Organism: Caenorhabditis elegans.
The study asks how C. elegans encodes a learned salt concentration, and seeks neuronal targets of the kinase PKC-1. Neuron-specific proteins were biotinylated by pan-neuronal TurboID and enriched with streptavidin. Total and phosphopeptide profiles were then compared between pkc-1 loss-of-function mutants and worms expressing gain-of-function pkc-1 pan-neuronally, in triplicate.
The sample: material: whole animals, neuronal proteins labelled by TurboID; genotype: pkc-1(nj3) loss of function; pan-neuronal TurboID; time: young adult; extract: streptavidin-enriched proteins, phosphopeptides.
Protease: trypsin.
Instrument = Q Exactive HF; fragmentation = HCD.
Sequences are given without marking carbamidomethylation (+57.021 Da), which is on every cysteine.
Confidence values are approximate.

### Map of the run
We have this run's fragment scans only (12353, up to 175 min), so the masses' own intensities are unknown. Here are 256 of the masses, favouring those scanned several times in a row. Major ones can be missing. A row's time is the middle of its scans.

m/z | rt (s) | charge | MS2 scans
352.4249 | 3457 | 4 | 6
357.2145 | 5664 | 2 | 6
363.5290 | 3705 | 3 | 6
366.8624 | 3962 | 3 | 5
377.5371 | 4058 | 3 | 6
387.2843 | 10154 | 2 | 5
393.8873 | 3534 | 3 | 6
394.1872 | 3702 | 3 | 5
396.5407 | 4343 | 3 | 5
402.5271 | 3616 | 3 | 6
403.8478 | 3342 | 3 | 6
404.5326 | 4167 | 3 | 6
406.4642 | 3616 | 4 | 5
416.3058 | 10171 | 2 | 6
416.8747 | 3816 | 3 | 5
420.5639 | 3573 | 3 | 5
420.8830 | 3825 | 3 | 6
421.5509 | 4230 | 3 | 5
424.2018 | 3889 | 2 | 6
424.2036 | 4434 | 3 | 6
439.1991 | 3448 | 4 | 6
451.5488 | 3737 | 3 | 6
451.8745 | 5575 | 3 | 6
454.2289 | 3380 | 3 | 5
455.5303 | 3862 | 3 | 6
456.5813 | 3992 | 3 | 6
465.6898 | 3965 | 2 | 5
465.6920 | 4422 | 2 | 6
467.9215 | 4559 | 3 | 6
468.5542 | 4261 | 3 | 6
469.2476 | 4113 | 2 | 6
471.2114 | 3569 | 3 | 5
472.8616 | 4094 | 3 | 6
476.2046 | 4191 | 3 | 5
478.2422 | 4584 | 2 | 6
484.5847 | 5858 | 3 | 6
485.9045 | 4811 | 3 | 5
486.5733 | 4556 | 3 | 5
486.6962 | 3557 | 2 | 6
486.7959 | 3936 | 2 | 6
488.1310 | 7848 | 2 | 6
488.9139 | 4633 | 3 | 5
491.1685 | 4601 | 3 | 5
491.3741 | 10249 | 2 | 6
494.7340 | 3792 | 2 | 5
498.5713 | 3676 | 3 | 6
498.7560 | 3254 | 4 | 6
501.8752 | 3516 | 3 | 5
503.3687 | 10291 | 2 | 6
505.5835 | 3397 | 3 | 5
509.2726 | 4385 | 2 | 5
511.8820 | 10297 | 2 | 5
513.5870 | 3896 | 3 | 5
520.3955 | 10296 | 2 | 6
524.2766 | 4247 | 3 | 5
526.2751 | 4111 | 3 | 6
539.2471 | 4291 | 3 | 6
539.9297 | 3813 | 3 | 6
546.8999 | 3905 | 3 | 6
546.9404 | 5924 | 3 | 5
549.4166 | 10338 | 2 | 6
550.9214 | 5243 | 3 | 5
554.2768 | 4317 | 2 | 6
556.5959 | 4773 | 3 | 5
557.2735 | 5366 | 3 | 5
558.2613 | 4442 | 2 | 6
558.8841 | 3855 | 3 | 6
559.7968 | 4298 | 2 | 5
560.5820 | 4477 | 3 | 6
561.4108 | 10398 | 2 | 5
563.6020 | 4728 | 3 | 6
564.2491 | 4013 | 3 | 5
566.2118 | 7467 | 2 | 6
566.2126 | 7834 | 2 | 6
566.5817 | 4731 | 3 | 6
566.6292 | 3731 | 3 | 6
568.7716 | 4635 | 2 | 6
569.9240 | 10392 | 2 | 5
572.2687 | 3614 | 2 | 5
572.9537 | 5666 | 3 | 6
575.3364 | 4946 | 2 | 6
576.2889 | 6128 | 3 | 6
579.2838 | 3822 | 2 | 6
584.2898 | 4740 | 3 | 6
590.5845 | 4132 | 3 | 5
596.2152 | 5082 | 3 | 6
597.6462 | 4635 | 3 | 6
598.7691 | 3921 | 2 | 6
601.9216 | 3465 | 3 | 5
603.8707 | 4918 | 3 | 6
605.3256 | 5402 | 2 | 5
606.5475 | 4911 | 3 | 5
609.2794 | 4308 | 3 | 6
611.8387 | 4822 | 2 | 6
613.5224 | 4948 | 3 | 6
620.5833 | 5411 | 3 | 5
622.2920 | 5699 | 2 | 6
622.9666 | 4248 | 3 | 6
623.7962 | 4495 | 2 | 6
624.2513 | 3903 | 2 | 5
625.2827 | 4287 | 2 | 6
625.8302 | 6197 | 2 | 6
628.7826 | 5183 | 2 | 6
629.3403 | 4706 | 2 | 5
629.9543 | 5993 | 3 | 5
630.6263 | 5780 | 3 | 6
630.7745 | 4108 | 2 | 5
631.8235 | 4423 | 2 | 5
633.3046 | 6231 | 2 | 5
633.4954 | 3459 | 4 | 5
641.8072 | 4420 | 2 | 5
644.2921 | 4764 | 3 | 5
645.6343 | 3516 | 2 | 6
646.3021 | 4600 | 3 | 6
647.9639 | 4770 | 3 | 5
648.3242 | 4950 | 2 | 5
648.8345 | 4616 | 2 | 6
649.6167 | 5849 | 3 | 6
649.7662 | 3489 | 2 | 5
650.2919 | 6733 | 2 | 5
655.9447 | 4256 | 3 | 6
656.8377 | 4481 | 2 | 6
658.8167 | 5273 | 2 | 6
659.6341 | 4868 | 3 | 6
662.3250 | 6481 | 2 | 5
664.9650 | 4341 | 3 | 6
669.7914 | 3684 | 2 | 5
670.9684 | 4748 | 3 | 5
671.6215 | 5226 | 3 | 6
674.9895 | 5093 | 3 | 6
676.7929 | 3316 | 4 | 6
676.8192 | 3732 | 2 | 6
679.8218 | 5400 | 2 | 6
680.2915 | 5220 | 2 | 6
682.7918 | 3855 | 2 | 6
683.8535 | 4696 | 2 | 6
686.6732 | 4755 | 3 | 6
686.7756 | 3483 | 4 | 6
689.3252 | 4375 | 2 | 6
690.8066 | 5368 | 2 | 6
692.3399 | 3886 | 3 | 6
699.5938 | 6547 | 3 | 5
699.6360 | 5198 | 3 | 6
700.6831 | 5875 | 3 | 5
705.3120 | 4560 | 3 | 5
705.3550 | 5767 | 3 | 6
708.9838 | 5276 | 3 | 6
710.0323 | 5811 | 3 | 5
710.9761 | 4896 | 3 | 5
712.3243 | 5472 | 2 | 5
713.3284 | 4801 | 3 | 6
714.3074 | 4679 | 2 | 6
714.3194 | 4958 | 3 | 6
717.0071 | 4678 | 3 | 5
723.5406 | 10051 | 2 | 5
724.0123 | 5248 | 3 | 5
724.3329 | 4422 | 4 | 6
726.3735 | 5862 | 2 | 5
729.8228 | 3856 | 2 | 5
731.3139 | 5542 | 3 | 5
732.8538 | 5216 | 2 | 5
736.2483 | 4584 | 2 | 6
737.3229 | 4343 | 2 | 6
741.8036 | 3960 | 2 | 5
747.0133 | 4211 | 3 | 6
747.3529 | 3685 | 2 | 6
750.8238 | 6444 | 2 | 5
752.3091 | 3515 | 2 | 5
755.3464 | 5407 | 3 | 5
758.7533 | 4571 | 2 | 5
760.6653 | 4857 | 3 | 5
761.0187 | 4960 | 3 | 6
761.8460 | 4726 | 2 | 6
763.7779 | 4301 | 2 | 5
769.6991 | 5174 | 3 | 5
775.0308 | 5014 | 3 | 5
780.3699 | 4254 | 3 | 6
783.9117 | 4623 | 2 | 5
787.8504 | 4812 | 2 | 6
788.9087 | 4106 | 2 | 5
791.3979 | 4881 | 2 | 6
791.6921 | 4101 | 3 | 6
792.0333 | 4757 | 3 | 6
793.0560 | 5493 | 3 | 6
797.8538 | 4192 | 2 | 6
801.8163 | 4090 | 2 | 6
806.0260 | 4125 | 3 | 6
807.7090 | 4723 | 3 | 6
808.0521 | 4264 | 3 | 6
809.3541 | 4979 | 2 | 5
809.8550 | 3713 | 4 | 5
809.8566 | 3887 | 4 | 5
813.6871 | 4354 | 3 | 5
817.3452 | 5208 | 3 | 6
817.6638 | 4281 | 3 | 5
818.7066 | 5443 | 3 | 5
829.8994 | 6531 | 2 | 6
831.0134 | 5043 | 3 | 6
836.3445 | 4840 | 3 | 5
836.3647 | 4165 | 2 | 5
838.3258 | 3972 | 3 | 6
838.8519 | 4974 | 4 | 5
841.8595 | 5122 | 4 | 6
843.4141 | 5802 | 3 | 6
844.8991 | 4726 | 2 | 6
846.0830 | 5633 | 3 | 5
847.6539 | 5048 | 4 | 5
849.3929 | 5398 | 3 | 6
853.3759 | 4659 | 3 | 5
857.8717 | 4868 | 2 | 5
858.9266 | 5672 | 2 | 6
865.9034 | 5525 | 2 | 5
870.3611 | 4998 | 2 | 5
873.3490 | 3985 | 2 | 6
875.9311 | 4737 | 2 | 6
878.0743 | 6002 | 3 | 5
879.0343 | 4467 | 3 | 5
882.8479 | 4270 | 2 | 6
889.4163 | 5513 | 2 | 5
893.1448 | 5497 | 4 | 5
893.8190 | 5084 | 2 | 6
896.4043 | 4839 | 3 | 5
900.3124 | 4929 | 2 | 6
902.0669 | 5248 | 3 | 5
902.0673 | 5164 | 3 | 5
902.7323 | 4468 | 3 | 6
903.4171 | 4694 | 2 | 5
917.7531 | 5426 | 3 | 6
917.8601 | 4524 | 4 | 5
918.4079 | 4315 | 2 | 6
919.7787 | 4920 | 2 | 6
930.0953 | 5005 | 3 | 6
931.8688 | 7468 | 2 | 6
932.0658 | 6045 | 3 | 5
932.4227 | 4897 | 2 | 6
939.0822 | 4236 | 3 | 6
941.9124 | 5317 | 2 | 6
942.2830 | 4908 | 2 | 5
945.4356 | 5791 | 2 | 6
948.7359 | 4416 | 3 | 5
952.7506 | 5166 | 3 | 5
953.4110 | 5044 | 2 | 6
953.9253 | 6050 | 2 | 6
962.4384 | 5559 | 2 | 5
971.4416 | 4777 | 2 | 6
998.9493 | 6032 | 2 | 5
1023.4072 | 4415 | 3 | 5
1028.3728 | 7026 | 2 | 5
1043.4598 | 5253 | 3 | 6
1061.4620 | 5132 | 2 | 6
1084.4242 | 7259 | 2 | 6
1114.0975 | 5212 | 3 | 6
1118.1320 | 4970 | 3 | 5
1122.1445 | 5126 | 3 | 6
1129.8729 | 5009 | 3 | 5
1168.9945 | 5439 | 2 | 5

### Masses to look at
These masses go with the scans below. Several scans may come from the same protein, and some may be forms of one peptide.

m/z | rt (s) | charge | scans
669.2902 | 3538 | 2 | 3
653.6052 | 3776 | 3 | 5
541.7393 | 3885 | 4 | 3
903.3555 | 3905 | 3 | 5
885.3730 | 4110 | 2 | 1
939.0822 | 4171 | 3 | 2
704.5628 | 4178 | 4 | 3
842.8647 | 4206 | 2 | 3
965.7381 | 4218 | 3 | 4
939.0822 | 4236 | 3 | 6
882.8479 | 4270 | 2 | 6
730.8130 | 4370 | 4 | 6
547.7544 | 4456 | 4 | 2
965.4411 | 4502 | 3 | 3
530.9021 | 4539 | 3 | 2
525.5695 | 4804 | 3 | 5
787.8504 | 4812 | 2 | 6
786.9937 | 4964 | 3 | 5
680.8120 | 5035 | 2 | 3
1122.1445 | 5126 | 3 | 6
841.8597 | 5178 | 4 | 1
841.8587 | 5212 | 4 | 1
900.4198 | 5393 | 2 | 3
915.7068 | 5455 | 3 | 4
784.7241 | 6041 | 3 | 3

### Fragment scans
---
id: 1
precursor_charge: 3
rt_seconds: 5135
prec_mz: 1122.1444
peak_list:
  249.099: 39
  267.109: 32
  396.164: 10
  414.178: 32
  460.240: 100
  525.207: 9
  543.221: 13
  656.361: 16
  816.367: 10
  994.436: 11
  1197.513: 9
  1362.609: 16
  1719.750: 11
Ions assigned: 460.240 (y4) | 249.099 (b2-H2O) | 267.109 (b2) | 414.178 (b3) | 656.361 (y6) | 1362.609 (y25-H3PO4^2+) | 543.221 (b4) | 396.164 (b3-H2O) | 1197.513 (y11) | 525.207 (b4-H2O)
Peptide: EHFEPEDDHSPVVQTQEYSASES(ph)PVPSEK
P(correct): 35%
Next best: EHFEPEDDHS(ph)PVVQTQEYSASESPVPSEK (10%); EHFEPEDDHSPVVQTQEYSAS(ph)ESPVPSEK (10%); EHFEPEDDHSPVVQTQEYS(ph)ASESPVPSEK (5%)

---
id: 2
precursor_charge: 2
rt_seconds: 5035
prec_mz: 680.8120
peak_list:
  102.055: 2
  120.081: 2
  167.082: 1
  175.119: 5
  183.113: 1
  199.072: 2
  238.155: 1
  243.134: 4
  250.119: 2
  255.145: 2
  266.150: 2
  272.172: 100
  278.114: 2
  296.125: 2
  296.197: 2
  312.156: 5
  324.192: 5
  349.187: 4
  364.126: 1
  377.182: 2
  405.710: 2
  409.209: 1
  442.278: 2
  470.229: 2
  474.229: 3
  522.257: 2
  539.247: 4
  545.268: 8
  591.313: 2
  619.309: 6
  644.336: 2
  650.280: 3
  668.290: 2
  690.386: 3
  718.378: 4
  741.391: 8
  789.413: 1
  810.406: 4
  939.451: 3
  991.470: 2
Ions assigned: 272.172 (y2) | 545.268 (y5) | 741.391 (y7) | 619.309 (b6-H3PO4) | 175.119 (y1) | 324.192 (b3) | 718.378 (b7-H3PO4) | 243.134 (internal LE) | 810.406 (y8-H3PO4) | 474.229 (y4) | 939.451 (y9-H3PO4) | 470.229 (y9-H3PO4^2+) | 255.145 (y2-NH3) | 102.055 (immonium E) | 644.336 (y6) | 296.197 (a3) | 405.710 (y8-H3PO4^2+) | 991.470 (b10-H3PO4) | 522.257 (b5-H3PO4) | 789.413 (b8-H3PO4) | 183.113 (a2) | 364.126 (internal S(ph)PV)
Peptide: (pyro)-QVLES(ph)PVASDPR
P(correct): 99%
Next best: nothing close

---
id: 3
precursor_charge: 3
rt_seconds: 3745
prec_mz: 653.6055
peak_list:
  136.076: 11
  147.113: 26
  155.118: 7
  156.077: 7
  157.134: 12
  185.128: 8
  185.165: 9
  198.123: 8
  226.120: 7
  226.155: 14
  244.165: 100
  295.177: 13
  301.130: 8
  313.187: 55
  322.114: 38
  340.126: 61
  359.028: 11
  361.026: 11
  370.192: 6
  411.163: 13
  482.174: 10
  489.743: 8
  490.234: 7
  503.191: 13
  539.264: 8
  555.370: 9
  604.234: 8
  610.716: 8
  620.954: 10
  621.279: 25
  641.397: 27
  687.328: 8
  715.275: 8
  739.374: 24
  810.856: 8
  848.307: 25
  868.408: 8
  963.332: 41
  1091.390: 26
Ions assigned: 244.165 (y2) | 340.126 (b3) | 313.187 (y3-H3PO4) | 963.332 (b8) | 322.114 (b3-H2O) | 641.397 (y6-H3PO4) | 147.113 (y1) | 1091.390 (b9) | 848.307 (b7) | 739.374 (y6) | 226.155 (y2-H2O) | 503.191 (b4) | 411.163 (y3) | 136.076 (immonium Y) | 482.174 (b8^2+) | 620.954 (precursor-H3PO4^3+) | 715.275 (b6-H2O) | 539.264 (y4) | 489.743 (y8-H2O^2+) | 610.716 (b10^2+) | 604.234 (b5) | 301.130 (internal HY) | 868.408 (y7) | 490.234 (y8-NH3^2+) | 370.192 (y6^2+)
Peptide: SDHYTEDDQESLKS(ph)PK
P(correct): 99%
Next best: nothing close

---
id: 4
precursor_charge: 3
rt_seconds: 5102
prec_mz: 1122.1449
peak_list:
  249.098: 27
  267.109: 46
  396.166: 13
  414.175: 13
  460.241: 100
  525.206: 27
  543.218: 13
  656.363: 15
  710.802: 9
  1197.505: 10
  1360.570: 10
Ions assigned: 460.241 (y4) | 267.109 (b2) | 249.098 (b2-H2O) | 525.206 (b4-H2O) | 656.363 (y6) | 414.175 (b3) | 396.166 (b3-H2O) | 543.218 (b4) | 1360.570 (y12) | 1197.505 (y11)
Peptide: EHFEPEDDHSPVVQTQEYSASES(ph)PVPSEK
P(correct): 60%
Next best: EHFEPEDDHSPVVQTQEYSAS(ph)ESPVPSEK (15%); EHFEPEDDHSPVVQTQEYS(ph)ASESPVPSEK (10%)

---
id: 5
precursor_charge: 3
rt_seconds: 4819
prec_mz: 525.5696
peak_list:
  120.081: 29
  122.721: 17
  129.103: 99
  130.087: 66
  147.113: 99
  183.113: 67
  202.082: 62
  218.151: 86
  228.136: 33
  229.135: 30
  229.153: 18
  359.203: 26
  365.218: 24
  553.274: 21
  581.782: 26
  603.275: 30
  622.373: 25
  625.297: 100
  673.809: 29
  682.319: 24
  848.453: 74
Ions assigned: 625.297 (y12-H3PO4^2+) | 129.103 (y1-H2O) | 147.113 (y1) | 218.151 (y2) | 848.453 (y7) | 183.113 (y3^2+) | 130.087 (y1-NH3) | 202.082 (internal NS) | 228.136 (b2) | 120.081 (immonium F) | 581.782 (y11-H3PO4^2+) | 682.319 (y13-H3PO4^2+) | 365.218 (y3) | 553.274 (y10-H3PO4^2+)
Peptide: INSGGMS(ph)PEKEFAK
P(correct): 98%
Next best: nothing close

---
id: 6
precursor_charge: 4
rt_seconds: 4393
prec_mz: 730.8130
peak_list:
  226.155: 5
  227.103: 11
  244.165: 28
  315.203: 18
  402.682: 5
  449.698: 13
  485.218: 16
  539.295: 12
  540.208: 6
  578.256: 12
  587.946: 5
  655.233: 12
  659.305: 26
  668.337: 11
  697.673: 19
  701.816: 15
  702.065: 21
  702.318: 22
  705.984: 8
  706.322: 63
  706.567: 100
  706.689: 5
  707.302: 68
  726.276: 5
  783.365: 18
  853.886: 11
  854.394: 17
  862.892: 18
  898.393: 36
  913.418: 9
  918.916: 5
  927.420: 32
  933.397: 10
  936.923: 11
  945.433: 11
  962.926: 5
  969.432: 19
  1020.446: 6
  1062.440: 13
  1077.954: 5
Ions assigned: 706.567 (precursor-H3PO4^4+ isotope) | 707.302 (b5) | 706.322 (precursor-H3PO4^4+) | 898.393 (y8) | 927.420 (b16-H3PO4^2+) | 244.165 (y2) | 659.305 (b10^2+) | 969.432 (y9) | 315.203 (y3) | 862.892 (b15-H3PO4^2+) | 783.365 (y7) | 485.218 (y9^2+) | 1062.440 (b8) | 449.698 (y8^2+) | 578.256 (b4) | 539.295 (y5) | 227.103 (internal EP) | 668.337 (y6) | 945.433 (y18-H3PO4^2+) | 933.397 (b7) | 1020.446 (b18-H3PO4^2+) | 1077.954 (b19-H3PO4^2+) | 226.155 (y2-H2O) | 402.682 (b6^2+)
Peptide: ERYEEPEEVRPPS(ph)GSEADDESHAPK
P(correct): 55%
Next best: ERYEEPEEVRPPSGS(ph)EADDESHAPK (45%)

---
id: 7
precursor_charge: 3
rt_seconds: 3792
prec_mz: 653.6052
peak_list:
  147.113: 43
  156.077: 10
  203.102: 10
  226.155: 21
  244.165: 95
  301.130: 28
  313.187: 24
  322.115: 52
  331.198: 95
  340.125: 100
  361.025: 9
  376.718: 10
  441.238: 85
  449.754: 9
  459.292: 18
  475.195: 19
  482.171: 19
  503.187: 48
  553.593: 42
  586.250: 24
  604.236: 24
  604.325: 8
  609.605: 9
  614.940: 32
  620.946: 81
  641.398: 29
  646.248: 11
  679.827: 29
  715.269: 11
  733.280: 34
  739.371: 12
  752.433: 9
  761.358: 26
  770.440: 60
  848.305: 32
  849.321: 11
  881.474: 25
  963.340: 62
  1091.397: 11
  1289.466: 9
The same precursor as scan 3. A modification may sit on another residue here, which would move the fragments between the two sites. Recurring here: that scan's b5, b7, b8, b8^2+, b9, y1, y2 and y6.
Ions assigned: 340.125 (b3) | 331.198 (y3) | 244.165 (y2) | 620.946 (precursor-H3PO4^3+) | 963.340 (b8) | 770.440 (y7-H3PO4) | 322.115 (b3-H2O) | 503.187 (b4) | 147.113 (y1) | 733.280 (b6) | 848.305 (b7) | 679.827 (y12-H3PO4^2+) | 641.398 (y6-H3PO4) | 301.130 (internal HY) | 761.358 (y13-H3PO4^2+) | 604.236 (b5) | 313.187 (y3-H2O) | 586.250 (y14^3+) | 226.155 (y2-H2O) | 475.195 (a4) | 482.171 (b8^2+) | 459.292 (y4) | 739.371 (y6) | 849.321 (b14-H2O^2+) | 1091.397 (b9) | 715.269 (b6-H2O) | 1289.466 (b11-H3PO4) | 449.754 (y8-H3PO4^2+)
Peptide: SDHYTEDDQES(ph)LKSPK
P(correct): 95%
Next best: nothing close

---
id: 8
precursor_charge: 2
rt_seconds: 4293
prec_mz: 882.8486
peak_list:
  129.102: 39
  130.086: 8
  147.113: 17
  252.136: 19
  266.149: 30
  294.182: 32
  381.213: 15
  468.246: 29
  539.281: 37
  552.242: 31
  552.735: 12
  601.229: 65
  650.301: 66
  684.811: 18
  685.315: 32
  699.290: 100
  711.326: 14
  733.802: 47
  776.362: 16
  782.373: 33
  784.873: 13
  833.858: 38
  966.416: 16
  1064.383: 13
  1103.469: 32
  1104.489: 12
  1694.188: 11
Ions assigned: 699.290 (y13^2+) | 650.301 (y13-H3PO4^2+) | 601.229 (y11^2+) | 733.802 (y14-H3PO4^2+) | 129.102 (y1-H2O) | 833.858 (precursor-H3PO4^2+) | 539.281 (y5) | 782.373 (y8) | 294.182 (y2) | 1103.469 (y11-H3PO4) | 552.242 (y11-H3PO4^2+) | 468.246 (y4) | 147.113 (y1) | 966.416 (y10-H3PO4) | 381.213 (y3) | 711.326 (y7) | 1064.383 (y10) | 130.086 (y1-NH3)
Peptide: ISS(ph)PVHS(ph)DAGDASSFK
P(correct): 98%
Next best: nothing close

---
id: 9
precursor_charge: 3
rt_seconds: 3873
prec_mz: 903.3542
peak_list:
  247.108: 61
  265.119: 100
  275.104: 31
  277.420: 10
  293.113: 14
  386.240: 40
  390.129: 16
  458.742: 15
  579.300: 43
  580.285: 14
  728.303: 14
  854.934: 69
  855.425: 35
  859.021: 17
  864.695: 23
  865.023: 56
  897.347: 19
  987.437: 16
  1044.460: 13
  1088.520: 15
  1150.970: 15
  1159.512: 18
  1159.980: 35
Ions assigned: 265.119 (a2) | 579.300 (y5) | 275.104 (b2-H2O) | 897.347 (precursor-H2O^3+) | 987.437 (y18-H3PO4^2+) | 390.129 (b3-H2O) | 458.742 (y8^2+) | 1150.970 (y20^2+) | 1088.520 (y10) | 728.303 (y13^2+) | 293.113 (b2) | 580.285 (y11^2+) | 1044.460 (y19-H3PO4^2+)
Peptide: EYDDNDDETRS(ph)EAGDSHITETTK
P(correct): 55%
Next best: EYDDNDDET(ph)RSEAGDSHITETTK (30%)

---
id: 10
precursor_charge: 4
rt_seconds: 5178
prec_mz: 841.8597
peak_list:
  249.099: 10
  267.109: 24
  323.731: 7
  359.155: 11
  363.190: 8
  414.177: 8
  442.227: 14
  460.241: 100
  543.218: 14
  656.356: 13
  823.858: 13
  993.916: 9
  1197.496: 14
Ions assigned: 460.241 (y4) | 267.109 (b2) | 442.227 (y4-H2O) | 1197.496 (y11) | 543.218 (b4) | 656.356 (y6) | 823.858 (b14^2+) | 359.155 (internal TQE) | 249.099 (b2-H2O) | 993.916 (b17-H2O^2+) | 414.177 (b3) | 363.190 (y3)
Peptide: EHFEPEDDHSPVVQTQEYSASES(ph)PVPSEK
P(correct): 65%
Next best: EHFEPEDDHSPVVQTQEYSAS(ph)ESPVPSEK (15%); EHFEPEDDHSPVVQTQEYS(ph)ASESPVPSEK (5%)

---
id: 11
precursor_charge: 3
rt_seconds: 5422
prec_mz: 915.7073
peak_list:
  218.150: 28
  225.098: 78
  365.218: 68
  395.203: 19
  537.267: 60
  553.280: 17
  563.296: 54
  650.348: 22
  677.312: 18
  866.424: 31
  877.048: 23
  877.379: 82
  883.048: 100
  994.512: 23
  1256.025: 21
Ions assigned: 883.048 (precursor-H3PO4^3+) | 225.098 (b2) | 365.218 (y3) | 537.267 (y5) | 563.296 (b6-H3PO4) | 866.424 (y8) | 218.150 (y2) | 994.512 (y9) | 650.348 (y6) | 395.203 (b4) | 677.312 (y12^2+) | 553.280 (y10-H2O^2+)
Peptide: HSVAS(ph)VQEEDDDDDEKSELGDFAK
P(correct): 90%
Next best: nothing close

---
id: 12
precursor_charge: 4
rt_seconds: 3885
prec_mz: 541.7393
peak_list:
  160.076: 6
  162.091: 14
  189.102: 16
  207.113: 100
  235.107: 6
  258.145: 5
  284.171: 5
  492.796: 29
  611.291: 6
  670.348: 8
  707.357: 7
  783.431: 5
Ions assigned: 207.113 (y3^2+) | 670.348 (y5) | 707.357 (y12^2+) | 235.107 (b2) | 284.171 (y2) | 783.431 (y6) | 258.145 (internal EK)
Peptide: SFDS(ph)PHASEQSQIEKEHK
P(correct): 70%
Next best: SFDSPHAS(ph)EQSQIEKEHK (10%); SFDSPHASEQS(ph)QIEKEHK (10%)

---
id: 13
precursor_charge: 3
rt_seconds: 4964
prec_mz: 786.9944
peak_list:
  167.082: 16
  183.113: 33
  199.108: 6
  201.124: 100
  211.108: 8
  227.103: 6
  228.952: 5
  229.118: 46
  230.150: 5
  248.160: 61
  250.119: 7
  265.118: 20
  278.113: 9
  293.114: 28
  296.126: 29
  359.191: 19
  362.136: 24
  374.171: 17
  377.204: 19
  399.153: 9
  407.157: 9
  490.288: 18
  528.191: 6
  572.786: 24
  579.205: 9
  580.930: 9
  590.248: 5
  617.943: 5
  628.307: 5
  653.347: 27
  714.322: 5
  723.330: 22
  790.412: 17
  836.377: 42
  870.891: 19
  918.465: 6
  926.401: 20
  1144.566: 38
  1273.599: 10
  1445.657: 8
Ions assigned: 201.124 (a2) | 248.160 (y2) | 229.118 (b2) | 836.377 (y14^2+) | 1144.566 (y9) | 293.114 (internal YE) | 653.347 (y5) | 572.786 (y9^2+) | 723.330 (y12^2+) | 265.118 (internal YE-CO) | 359.191 (y3-H2O) | 870.891 (y15-H3PO4^2+) | 377.204 (y3) | 490.288 (y4) | 790.412 (y6) | 374.171 (b3-H2O) | 1273.599 (y10) | 399.153 (internal PEGD) | 1445.657 (y12) | 211.108 (b2-H2O) | 528.191 (internal PEGDE) | 199.108 (internal PE-CO) | 227.103 (internal PE) | 918.465 (y7) | 230.150 (y2-H2O) | 590.248 (b5-H3PO4) | 714.322 (y12-H2O^2+) | 628.307 (y10-H2O^2+)
Peptide: EVYES(ph)PEGDEPEQHYIETK
P(correct): 99%
Next best: nothing close

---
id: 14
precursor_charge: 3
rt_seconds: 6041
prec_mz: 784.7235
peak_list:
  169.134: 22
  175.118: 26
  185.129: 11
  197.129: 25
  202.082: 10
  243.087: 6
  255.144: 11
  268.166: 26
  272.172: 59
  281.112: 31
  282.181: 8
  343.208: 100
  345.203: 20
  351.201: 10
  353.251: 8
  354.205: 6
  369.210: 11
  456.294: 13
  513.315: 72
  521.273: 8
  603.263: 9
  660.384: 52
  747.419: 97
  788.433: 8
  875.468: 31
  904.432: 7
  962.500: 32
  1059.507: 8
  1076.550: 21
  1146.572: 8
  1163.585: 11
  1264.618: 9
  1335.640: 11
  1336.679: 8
Ions assigned: 343.208 (y3) | 747.419 (y7) | 513.315 (y5) | 272.172 (y2) | 660.384 (y6) | 962.500 (y9) | 875.468 (y8) | 175.118 (y1) | 268.166 (internal APV) | 197.129 (internal PV) | 169.134 (internal PV-CO) | 1076.550 (y10) | 456.294 (y4) | 185.129 (b2) | 255.144 (y2-NH3) | 1163.585 (y11) | 202.082 (internal SN) | 1264.618 (y12) | 282.181 (b3) | 1146.572 (y11-NH3) | 1059.507 (y10-NH3) | 904.432 (b9)
Peptide: IAPVATSS(ph)PIATSNSQSFGIAPR
P(correct): 60%
Next best: IAPVATS(ph)SPIATSNSQSFGIAPR (20%); IAPVAT(ph)SSPIATSNSQSFGIAPR (15%)

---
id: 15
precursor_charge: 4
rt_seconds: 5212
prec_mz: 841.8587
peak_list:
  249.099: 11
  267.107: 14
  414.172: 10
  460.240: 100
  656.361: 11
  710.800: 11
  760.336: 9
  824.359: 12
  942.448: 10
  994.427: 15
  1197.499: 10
Ions assigned: 460.240 (y4) | 994.427 (b17-NH3^2+) | 267.107 (b2) | 656.361 (y6) | 249.099 (b2-H2O) | 1197.499 (y11) | 414.172 (b3) | 760.336 (y14-H3PO4^2+)
Peptide: EHFEPEDDHSPVVQTQEYSASES(ph)PVPSEK
P(correct): 40%
Next best: EHFEPEDDHSPVVQTQEYSAS(ph)ESPVPSEK (10%)

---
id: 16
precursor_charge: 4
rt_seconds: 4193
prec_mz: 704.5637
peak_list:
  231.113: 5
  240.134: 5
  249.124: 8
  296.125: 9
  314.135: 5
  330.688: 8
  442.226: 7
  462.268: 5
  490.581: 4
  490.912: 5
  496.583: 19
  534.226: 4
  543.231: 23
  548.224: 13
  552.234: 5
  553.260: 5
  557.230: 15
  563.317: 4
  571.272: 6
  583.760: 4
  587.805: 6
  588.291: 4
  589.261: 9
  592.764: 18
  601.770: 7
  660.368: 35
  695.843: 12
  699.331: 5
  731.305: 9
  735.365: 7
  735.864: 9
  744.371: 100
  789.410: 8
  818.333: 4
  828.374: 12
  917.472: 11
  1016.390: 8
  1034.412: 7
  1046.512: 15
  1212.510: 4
Ions assigned: 744.371 (y13^2+) | 660.368 (y6) | 496.583 (y13^3+) | 1046.512 (y9) | 695.843 (y12^2+) | 917.472 (y8) | 731.305 (b6-H2O) | 735.864 (y13-NH3^2+) | 296.125 (internal PSE-H2O) | 249.124 (a2) | 789.410 (y7) | 330.688 (y6^2+) | 735.365 (y13-H2O^2+) | 1034.412 (b9-H3PO4) | 587.805 (y10^2+) | 571.272 (internal PSEKE) | 462.268 (y4) | 314.135 (internal PSE) | 699.331 (internal PSEKEQ) | 563.317 (y5) | 818.333 (b7-H2O)
Peptide: EFDKNDSES(ph)PVPSEKEQEPTTVSR
P(correct): 70%
Next best: EFDKNDS(ph)ESPVPSEKEQEPTTVSR (20%)

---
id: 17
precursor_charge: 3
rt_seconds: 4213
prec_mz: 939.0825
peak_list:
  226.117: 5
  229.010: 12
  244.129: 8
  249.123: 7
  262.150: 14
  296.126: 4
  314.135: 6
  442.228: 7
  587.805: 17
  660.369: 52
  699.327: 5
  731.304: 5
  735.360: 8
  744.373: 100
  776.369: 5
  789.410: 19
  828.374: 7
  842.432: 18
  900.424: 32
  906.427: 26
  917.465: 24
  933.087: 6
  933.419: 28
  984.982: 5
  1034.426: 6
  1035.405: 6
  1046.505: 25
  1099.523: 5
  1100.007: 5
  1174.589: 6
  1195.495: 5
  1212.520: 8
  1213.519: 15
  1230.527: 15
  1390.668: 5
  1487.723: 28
Ions assigned: 744.373 (y13^2+) | 660.369 (y6) | 1487.723 (y13) | 933.419 (precursor-NH3^3+) | 906.427 (precursor-H3PO4^3+) | 1046.505 (y9) | 917.465 (y8) | 789.410 (y7) | 842.432 (y15^2+) | 587.805 (y10^2+) | 1230.527 (b11-H3PO4) | 262.150 (y2) | 735.360 (y13-H2O^2+) | 244.129 (internal DK) | 442.228 (internal PSEK) | 249.123 (a2) | 1034.426 (b9-H3PO4) | 314.135 (internal PSE) | 1174.589 (y10) | 933.087 (precursor-H2O^3+) | 1390.668 (y12) | 1099.523 (y20-H3PO4^2+) | 731.304 (b6-H2O) | 984.982 (y18-H3PO4^2+) | 699.327 (internal PSEKEQ) | 296.126 (internal PSE-H2O)
Peptide: EFDKNDSES(ph)PVPSEKEQEPTTVSR
P(correct): 70%
Next best: EFDKNDS(ph)ESPVPSEKEQEPTTVSR (20%)

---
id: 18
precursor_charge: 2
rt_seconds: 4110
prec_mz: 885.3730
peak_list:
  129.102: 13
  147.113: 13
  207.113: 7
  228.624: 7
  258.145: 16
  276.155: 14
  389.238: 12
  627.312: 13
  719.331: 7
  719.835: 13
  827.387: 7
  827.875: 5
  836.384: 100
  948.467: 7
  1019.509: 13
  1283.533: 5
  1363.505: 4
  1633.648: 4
Ions assigned: 836.384 (precursor-H3PO4^2+) | 258.145 (y2-H2O) | 276.155 (y2) | 129.102 (y1-H2O) | 147.113 (y1) | 627.312 (y11^2+) | 1019.509 (y9) | 389.238 (y3) | 948.467 (y8) | 719.331 (y13-H3PO4^2+) | 207.113 (a2) | 1283.533 (b12-H3PO4) | 1363.505 (b12-H2O)
Peptide: SFDS(ph)PHASEQSQIEK
P(correct): 98%
Next best: nothing close

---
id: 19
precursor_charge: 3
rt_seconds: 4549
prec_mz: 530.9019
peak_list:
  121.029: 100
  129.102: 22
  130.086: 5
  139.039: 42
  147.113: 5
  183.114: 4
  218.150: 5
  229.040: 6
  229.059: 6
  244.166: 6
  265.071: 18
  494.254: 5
Relative to scan 5, the neutral mass is about 16.00 Da heavier. The peaks in common include that scan's y1, y2 and y3^2+.
Ions assigned: 129.102 (y1-H2O) | 147.113 (y1) | 494.254 (y4) | 130.086 (y1-NH3) | 218.150 (y2) | 183.114 (y3^2+)
Peptide: INSGGM(ox)S(ph)PEKEFAK
P(correct): 70%
Next best: INS(ph)GGM(ox)SPEKEFAK (20%)

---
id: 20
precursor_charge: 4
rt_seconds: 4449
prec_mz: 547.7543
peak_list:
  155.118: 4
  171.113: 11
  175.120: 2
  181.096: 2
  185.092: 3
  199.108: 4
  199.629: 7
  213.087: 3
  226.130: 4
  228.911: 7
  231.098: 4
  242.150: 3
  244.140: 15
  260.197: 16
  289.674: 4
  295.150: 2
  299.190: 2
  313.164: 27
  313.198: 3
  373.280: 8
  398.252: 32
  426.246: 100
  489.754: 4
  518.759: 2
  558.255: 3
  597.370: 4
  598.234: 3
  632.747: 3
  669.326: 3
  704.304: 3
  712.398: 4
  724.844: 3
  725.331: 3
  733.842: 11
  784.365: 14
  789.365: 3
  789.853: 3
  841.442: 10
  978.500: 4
Ions assigned: 426.246 (b4-H3PO4) | 313.164 (b3-H3PO4) | 260.197 (y2) | 244.140 (b2) | 784.365 (y13^2+) | 733.842 (y12^2+) | 171.113 (internal PT-CO) | 841.442 (y7) | 373.280 (y3) | 597.370 (y5) | 489.754 (y8^2+) | 231.098 (internal TE) | 978.500 (y8) | 226.130 (b2-H2O) | 712.398 (y6) | 199.108 (internal PT) | 725.331 (y12-NH3^2+) | 669.326 (y11^2+) | 213.087 (internal TE-H2O) | 724.844 (y12-H2O^2+) | 181.096 (internal PT-H2O) | 299.190 (y5^2+)
Peptide: RSS(ph)IPTEETEHEDSHLIK
P(correct): 55%
Next best: RS(ph)SIPTEETEHEDSHLIK (40%)

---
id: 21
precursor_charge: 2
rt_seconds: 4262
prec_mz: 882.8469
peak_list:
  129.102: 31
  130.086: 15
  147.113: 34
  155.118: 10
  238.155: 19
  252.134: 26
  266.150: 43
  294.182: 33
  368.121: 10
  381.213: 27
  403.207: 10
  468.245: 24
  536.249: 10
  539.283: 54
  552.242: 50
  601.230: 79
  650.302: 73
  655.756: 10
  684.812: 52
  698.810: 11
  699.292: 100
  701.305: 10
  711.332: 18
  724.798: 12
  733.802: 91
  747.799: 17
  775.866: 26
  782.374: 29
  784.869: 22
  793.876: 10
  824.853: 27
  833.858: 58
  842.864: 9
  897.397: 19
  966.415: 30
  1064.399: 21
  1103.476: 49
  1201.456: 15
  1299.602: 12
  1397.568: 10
Same precursor as scan 8. Shared peaks include scan 8's y3, y4, y5, y7, y8, y10, y11^2+ and y13^2+.
Ions assigned: 699.292 (y13^2+) | 733.802 (y14-H3PO4^2+) | 601.230 (y11^2+) | 650.302 (y13-H3PO4^2+) | 833.858 (precursor-H3PO4^2+) | 539.283 (y5) | 552.242 (y11-H3PO4^2+) | 1103.476 (y11-H3PO4) | 147.113 (y1) | 294.182 (y2) | 129.102 (y1-H2O) | 966.415 (y10-H3PO4) | 782.374 (y8) | 381.213 (y3) | 468.245 (y4) | 1064.399 (y10) | 897.397 (y9) | 711.332 (y7) | 130.086 (y1-NH3) | 1201.456 (y11) | 1299.602 (y13-H3PO4) | 1397.568 (y13) | 368.121 (b3) | 701.305 (b6)
Peptide: ISS(ph)PVHS(ph)DAGDASSFK
P(correct): 98%
Next best: nothing close

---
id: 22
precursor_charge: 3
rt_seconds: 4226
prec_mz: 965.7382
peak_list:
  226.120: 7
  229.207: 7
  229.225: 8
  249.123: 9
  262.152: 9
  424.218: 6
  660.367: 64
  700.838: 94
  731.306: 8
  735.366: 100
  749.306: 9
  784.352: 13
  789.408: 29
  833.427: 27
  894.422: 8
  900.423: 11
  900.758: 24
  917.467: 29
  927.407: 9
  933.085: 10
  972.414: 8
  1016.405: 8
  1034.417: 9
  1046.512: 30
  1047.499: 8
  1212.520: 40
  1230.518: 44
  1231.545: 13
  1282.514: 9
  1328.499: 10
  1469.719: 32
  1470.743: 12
Ions assigned: 735.366 (y13-H3PO4^2+) | 660.367 (y6) | 1230.518 (b11-H3PO4) | 1469.719 (y13-H3PO4) | 1046.512 (y9) | 917.467 (y8) | 789.408 (y7) | 833.427 (y15-H3PO4^2+) | 784.352 (y13^2+) | 1328.499 (b11) | 933.085 (precursor-H3PO4^3+) | 262.152 (y2) | 249.123 (a2) | 749.306 (b6) | 731.306 (b6-H2O)
Peptide: EFDKNDSES(ph)PVPS(ph)EKEQEPTTVSR
P(correct): 70%
Next best: EFDKNDS(ph)ESPVPS(ph)EKEQEPTTVSR (20%)

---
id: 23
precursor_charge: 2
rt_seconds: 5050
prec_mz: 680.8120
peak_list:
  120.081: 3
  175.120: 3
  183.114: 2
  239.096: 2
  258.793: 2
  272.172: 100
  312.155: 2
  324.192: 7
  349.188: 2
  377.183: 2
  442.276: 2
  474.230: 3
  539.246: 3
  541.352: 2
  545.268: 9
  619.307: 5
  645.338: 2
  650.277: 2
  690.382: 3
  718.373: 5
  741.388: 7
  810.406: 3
Same precursor as scan 2 and at about the same time. The peaks in common include that scan's b3, y1, y2, y4, y5 and y7.
Ions assigned: 272.172 (y2) | 545.268 (y5) | 741.388 (y7) | 324.192 (b3) | 619.307 (b6-H3PO4) | 718.373 (b7-H3PO4) | 474.230 (y4) | 810.406 (y8-H3PO4) | 175.120 (y1) | 183.114 (a2)
Peptide: (pyro)-QVLES(ph)PVASDPR
P(correct): 99%
Next best: nothing close

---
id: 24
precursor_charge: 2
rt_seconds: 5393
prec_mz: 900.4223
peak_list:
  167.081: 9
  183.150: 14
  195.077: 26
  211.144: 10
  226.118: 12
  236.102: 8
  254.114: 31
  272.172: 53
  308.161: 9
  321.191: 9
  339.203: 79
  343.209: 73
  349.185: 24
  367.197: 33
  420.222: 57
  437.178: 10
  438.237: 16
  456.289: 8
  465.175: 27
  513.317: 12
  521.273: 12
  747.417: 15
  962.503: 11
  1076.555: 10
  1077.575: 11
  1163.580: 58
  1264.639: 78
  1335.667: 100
Ions assigned: 1335.667 (y13) | 339.203 (internal GIAP) | 1264.639 (y12) | 343.209 (y3) | 1163.580 (y11) | 272.172 (y2) | 367.197 (b4-H3PO4) | 254.114 (b3-H3PO4) | 465.175 (b4) | 438.237 (y8^2+) | 747.417 (y7) | 183.150 (internal PI-CO) | 513.317 (y5) | 962.503 (y9) | 211.144 (internal PI) | 1076.555 (y10) | 437.178 (a4) | 456.289 (y4)
Peptide: SS(ph)PIATSNSQSFGIAPR
P(correct): 80%
Next best: S(ph)SPIATSNSQSFGIAPR (5%)

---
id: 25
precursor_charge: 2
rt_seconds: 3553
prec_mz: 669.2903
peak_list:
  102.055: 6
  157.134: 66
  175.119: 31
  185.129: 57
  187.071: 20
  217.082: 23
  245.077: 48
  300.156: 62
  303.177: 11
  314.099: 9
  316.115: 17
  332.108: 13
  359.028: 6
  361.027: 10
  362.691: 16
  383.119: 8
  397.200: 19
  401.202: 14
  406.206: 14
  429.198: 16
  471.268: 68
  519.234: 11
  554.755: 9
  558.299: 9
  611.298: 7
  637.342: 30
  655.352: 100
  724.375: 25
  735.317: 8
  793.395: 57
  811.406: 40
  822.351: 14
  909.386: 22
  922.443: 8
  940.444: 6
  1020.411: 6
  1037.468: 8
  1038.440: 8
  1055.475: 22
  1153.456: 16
Ions assigned: 655.352 (y6) | 471.268 (y4) | 157.134 (a2) | 300.156 (b3) | 185.129 (b2) | 245.077 (internal DE) | 811.406 (y8-H3PO4) | 175.119 (y1) | 637.342 (y6-H2O) | 724.375 (y7-H3PO4) | 217.082 (internal ES) | 909.386 (y8) | 1055.475 (y10-H3PO4) | 187.071 (internal AD) | 316.115 (internal ADE) | 1153.456 (y10) | 429.198 (b4) | 362.691 (y7-H3PO4^2+) | 401.202 (a4) | 406.206 (y8-H3PO4^2+) | 822.351 (y7) | 332.108 (internal DES) | 303.177 (y2) | 558.299 (y5) | 314.099 (internal DES-H2O) | 102.055 (immonium E) | 1020.411 (y9-H2O) | 940.444 (y9-H3PO4)
Peptide: LADESS(ph)PSPAQR
P(correct): 95%
Next best: nothing close

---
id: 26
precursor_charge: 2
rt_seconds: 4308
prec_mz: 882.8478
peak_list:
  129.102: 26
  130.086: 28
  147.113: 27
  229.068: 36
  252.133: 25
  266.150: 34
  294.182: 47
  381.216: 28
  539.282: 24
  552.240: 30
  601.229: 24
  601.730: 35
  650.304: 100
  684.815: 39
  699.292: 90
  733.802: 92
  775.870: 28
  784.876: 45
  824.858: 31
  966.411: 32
The same precursor as scan 8 and at about the same time. Recurring here: that scan's y1, y2, y3, y5, y11^2+ and y13^2+.
Ions assigned: 650.304 (y13-H3PO4^2+) | 733.802 (y14-H3PO4^2+) | 699.292 (y13^2+) | 294.182 (y2) | 601.730 (y11^2+ isotope) | 966.411 (y10-H3PO4) | 552.240 (y11-H3PO4^2+) | 381.216 (y3) | 130.086 (y1-NH3) | 147.113 (y1) | 129.102 (y1-H2O) | 601.229 (y11^2+) | 539.282 (y5)
Peptide: ISS(ph)PVHS(ph)DAGDASSFK
P(correct): 95%
Next best: nothing close

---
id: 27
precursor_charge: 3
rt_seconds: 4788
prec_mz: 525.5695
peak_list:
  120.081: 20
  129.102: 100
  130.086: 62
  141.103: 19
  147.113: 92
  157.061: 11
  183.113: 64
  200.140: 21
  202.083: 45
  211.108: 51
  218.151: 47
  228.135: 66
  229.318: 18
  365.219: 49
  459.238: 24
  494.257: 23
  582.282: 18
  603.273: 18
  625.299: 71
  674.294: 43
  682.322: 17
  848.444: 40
The same precursor as scan 5. Recurring here: that scan's b2, y1, y2, y3 and y3^2+.
Ions assigned: 129.102 (y1-H2O) | 147.113 (y1) | 625.299 (y12-H3PO4^2+) | 228.135 (b2) | 183.113 (y3^2+) | 130.086 (y1-NH3) | 211.108 (b2-NH3) | 365.219 (y3) | 218.151 (y2) | 202.083 (internal NS) | 674.294 (y12^2+) | 459.238 (y8-H3PO4^2+) | 494.257 (y4) | 200.140 (a2) | 120.081 (immonium F) | 682.322 (y13-H3PO4^2+)
Peptide: INSGGMS(ph)PEKEFAK
P(correct): 98%
Next best: nothing close

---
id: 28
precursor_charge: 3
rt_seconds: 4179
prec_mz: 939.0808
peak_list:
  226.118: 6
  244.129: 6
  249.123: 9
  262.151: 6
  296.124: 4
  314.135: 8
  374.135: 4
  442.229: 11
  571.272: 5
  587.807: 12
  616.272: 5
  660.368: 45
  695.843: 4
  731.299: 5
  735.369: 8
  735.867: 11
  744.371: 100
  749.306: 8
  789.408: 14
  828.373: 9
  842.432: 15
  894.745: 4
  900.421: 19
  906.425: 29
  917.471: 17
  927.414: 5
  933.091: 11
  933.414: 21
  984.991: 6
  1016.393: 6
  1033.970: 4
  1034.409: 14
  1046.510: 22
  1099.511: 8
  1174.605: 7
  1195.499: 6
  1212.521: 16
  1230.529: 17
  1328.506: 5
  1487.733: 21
Ions assigned: 744.371 (y13^2+) | 660.368 (y6) | 906.425 (precursor-H3PO4^3+) | 1046.510 (y9) | 933.414 (precursor-NH3^3+) | 1487.733 (y13) | 1230.529 (b11-H3PO4) | 917.471 (y8) | 842.432 (y15^2+) | 789.408 (y7) | 1034.409 (b9-H3PO4) | 587.807 (y10^2+) | 442.229 (internal PSEK) | 735.867 (y13-H2O^2+ isotope) | 249.123 (a2) | 314.135 (internal PSE) | 735.369 (y13-H2O^2+) | 1099.511 (y20-H3PO4^2+) | 749.306 (b6) | 1174.605 (y10) | 244.129 (internal DK) | 262.151 (y2) | 731.299 (b6-H2O) | 1328.506 (b11) | 616.272 (b5-H2O) | 571.272 (internal PSEKE) | 695.843 (y12^2+) | 1033.970 (y18^2+) | 374.135 (b3-H2O) | 296.124 (internal PSE-H2O)
Peptide: EFDKNDSES(ph)PVPSEKEQEPTTVSR
P(correct): 70%
Next best: EFDKNDS(ph)ESPVPSEKEQEPTTVSR (20%)

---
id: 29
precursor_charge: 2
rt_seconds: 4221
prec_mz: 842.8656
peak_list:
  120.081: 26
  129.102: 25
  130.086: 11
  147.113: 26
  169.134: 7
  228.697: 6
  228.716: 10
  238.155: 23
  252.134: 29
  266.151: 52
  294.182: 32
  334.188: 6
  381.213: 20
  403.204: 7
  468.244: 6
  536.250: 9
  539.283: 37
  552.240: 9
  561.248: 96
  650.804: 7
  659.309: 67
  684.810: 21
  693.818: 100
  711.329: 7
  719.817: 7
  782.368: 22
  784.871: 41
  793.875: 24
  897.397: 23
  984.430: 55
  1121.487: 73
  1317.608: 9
Relative to scan 21, the neutral mass is about 79.96 Da lighter. The peaks in common include that scan's y1, y2, y3, y4, y5, y7, y8 and y9. Moved by the same mass, divided by the ion's charge: scan 21's y10 to 984.430, y11 to 1121.487, y11^2+ to 561.248, y13 to 1317.608, y13^2+ to 659.309.
Ions assigned: 693.818 (y14-H3PO4^2+) | 561.248 (y11^2+) | 1121.487 (y11) | 659.309 (y13^2+) | 984.430 (y10) | 539.283 (y5) | 294.182 (y2) | 147.113 (y1) | 120.081 (immonium F) | 129.102 (y1-H2O) | 793.875 (precursor-H3PO4^2+) | 897.397 (y9) | 782.368 (y8) | 381.213 (y3) | 130.086 (y1-NH3) | 1317.608 (y13) | 552.240 (y11-H2O^2+) | 536.250 (internal PVHSD) | 711.329 (y7) | 468.244 (y4) | 334.188 (internal PVH)
Peptide: ISS(ph)PVHSDAGDASSFK
P(correct): 98%
Next best: nothing close

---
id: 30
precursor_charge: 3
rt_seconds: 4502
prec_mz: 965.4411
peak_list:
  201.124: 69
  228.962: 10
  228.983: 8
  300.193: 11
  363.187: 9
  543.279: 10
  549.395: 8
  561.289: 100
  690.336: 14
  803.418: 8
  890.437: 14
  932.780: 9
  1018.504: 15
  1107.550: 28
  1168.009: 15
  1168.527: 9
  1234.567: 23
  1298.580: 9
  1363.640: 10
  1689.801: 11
Ions assigned: 561.289 (y5) | 201.124 (b2) | 1107.550 (b10-H3PO4) | 1234.567 (y11) | 1018.504 (y9) | 890.437 (y8) | 690.336 (y6) | 300.193 (b3) | 1689.801 (y15) | 543.279 (y5-H2O) | 1363.640 (y12) | 363.187 (y3) | 932.780 (precursor-H3PO4^3+) | 803.418 (y7)
Peptide: SIVSTEHRQS(ph)PTQESEQSLEPTSEK
P(correct): 65%
Next best: SIVS(ph)TEHRQSPTQESEQSLEPTSEK (10%); SIVST(ph)EHRQSPTQESEQSLEPTSEK (10%)

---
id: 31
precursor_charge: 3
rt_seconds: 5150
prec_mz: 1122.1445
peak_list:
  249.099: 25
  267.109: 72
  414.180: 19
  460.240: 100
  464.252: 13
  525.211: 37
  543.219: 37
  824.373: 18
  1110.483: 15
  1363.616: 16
Ions assigned: 460.240 (y4) | 267.109 (b2) | 543.219 (b4) | 525.211 (b4-H2O) | 249.099 (b2-H2O) | 414.180 (b3) | 1110.483 (y10)
Peptide: EHFEPEDDHSPVVQTQEYSASES(ph)PVPSEK
P(correct): 35%
Next best: EHFEPEDDHS(ph)PVVQTQEYSASESPVPSEK (10%); EHFEPEDDHSPVVQTQEYSAS(ph)ESPVPSEK (5%)

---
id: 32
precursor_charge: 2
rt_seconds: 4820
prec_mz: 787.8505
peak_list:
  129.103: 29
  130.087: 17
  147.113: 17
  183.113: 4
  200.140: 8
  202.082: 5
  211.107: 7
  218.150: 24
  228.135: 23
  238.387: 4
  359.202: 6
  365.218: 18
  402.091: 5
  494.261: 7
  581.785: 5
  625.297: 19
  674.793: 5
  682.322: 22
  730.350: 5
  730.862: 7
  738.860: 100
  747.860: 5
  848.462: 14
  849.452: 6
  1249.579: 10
Same neutral mass as scan 27, in a different charge state. Recurring here: scan 27's b2, y1, y2, y3 and y4.
Ions assigned: 738.860 (precursor-H3PO4^2+) | 129.103 (y1-H2O) | 218.150 (y2) | 228.135 (b2) | 682.322 (y13-H3PO4^2+) | 625.297 (y12-H3PO4^2+) | 365.218 (y3) | 147.113 (y1) | 130.087 (y1-NH3) | 1249.579 (y12-H3PO4) | 200.140 (a2) | 494.261 (y4) | 211.107 (b2-NH3) | 581.785 (y11-H3PO4^2+) | 202.082 (internal NS)
Peptide: INSGGMS(ph)PEKEFAK
P(correct): 90%
Next best: INS(ph)GGMSPEKEFAK (5%)

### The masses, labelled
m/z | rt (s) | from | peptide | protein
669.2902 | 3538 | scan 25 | LADESS(ph)PSPAQR | unc-44
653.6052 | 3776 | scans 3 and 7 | SDHYTEDDQESLKS(ph)PK | unc-44
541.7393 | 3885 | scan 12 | SFDS(ph)PHASEQSQIEKEHK (site uncertain) | unc-44
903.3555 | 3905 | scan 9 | EYDDNDDETRS(ph)EAGDSHITETTK (site uncertain) | unc-44
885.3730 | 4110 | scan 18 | SFDS(ph)PHASEQSQIEK | unc-44
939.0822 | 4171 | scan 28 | EFDKNDSES(ph)PVPSEKEQEPTTVSR (site uncertain) | unc-44
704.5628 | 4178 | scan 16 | EFDKNDSES(ph)PVPSEKEQEPTTVSR (site uncertain) | unc-44
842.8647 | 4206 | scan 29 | ISS(ph)PVHSDAGDASSFK | unc-44
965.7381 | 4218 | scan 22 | EFDKNDSES(ph)PVPS(ph)EKEQEPTTVSR (site uncertain) | unc-44
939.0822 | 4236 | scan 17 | EFDKNDSES(ph)PVPSEKEQEPTTVSR (site uncertain) | unc-44
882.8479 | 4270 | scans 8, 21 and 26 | ISS(ph)PVHS(ph)DAGDASSFK | unc-44
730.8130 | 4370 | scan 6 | ERYEEPEEVRPPS(ph)GSEADDESHAPK (site uncertain) | unc-44
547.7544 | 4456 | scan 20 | RSS(ph)IPTEETEHEDSHLIK (site uncertain) | unc-44
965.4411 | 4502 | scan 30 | SIVSTEHRQS(ph)PTQESEQSLEPTSEK (site uncertain) | unc-44
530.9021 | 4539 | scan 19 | INSGGM(ox)S(ph)PEKEFAK (site uncertain) | unc-44
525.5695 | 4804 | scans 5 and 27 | INSGGMS(ph)PEKEFAK | unc-44
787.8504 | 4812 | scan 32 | INSGGMS(ph)PEKEFAK (site uncertain) | unc-44
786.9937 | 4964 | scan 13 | EVYES(ph)PEGDEPEQHYIETK | unc-44
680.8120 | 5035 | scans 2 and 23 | (pyro)-QVLES(ph)PVASDPR | unc-44
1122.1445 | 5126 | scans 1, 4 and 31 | EHFEPEDDHSPVVQTQEYSASES(ph)PVPSEK (site uncertain) | unc-44
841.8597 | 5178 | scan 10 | EHFEPEDDHSPVVQTQEYSASES(ph)PVPSEK (site uncertain) | unc-44
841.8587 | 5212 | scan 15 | EHFEPEDDHSPVVQTQEYSASES(ph)PVPSEK (only a guess) | unc-44, if the peptide is right
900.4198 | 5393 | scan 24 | SS(ph)PIATSNSQSFGIAPR (site uncertain) | unc-44
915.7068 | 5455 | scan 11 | HSVAS(ph)VQEEDDDDDEKSELGDFAK | unc-44
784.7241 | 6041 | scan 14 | IAPVATSS(ph)PIATSNSQSFGIAPR (site uncertain) | unc-44

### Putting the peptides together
- Scans 2, 3, 4, 5, 6, 7, 8, 9, 10, 11, 12, 13, 14, 16, 17, 18, 19, 20, 21, 22, 23, 24, 25, 26, 27, 28, 29, 30 and 32: 17 peptides of AO13 ankyrin (unc-44, Q17343). These scans cover residues 900-936, 1732-1743, 2204-2227, 2467-2491, 2952-2963, 3391-3414, 3473-3495, 3697-3714, 3875-3892, 3937-3952, 4232-4260, 4603-4621, 4676-4700 and 5313-5328 of its 6994 residues. Scans 1, 15 and 31 may belong here too.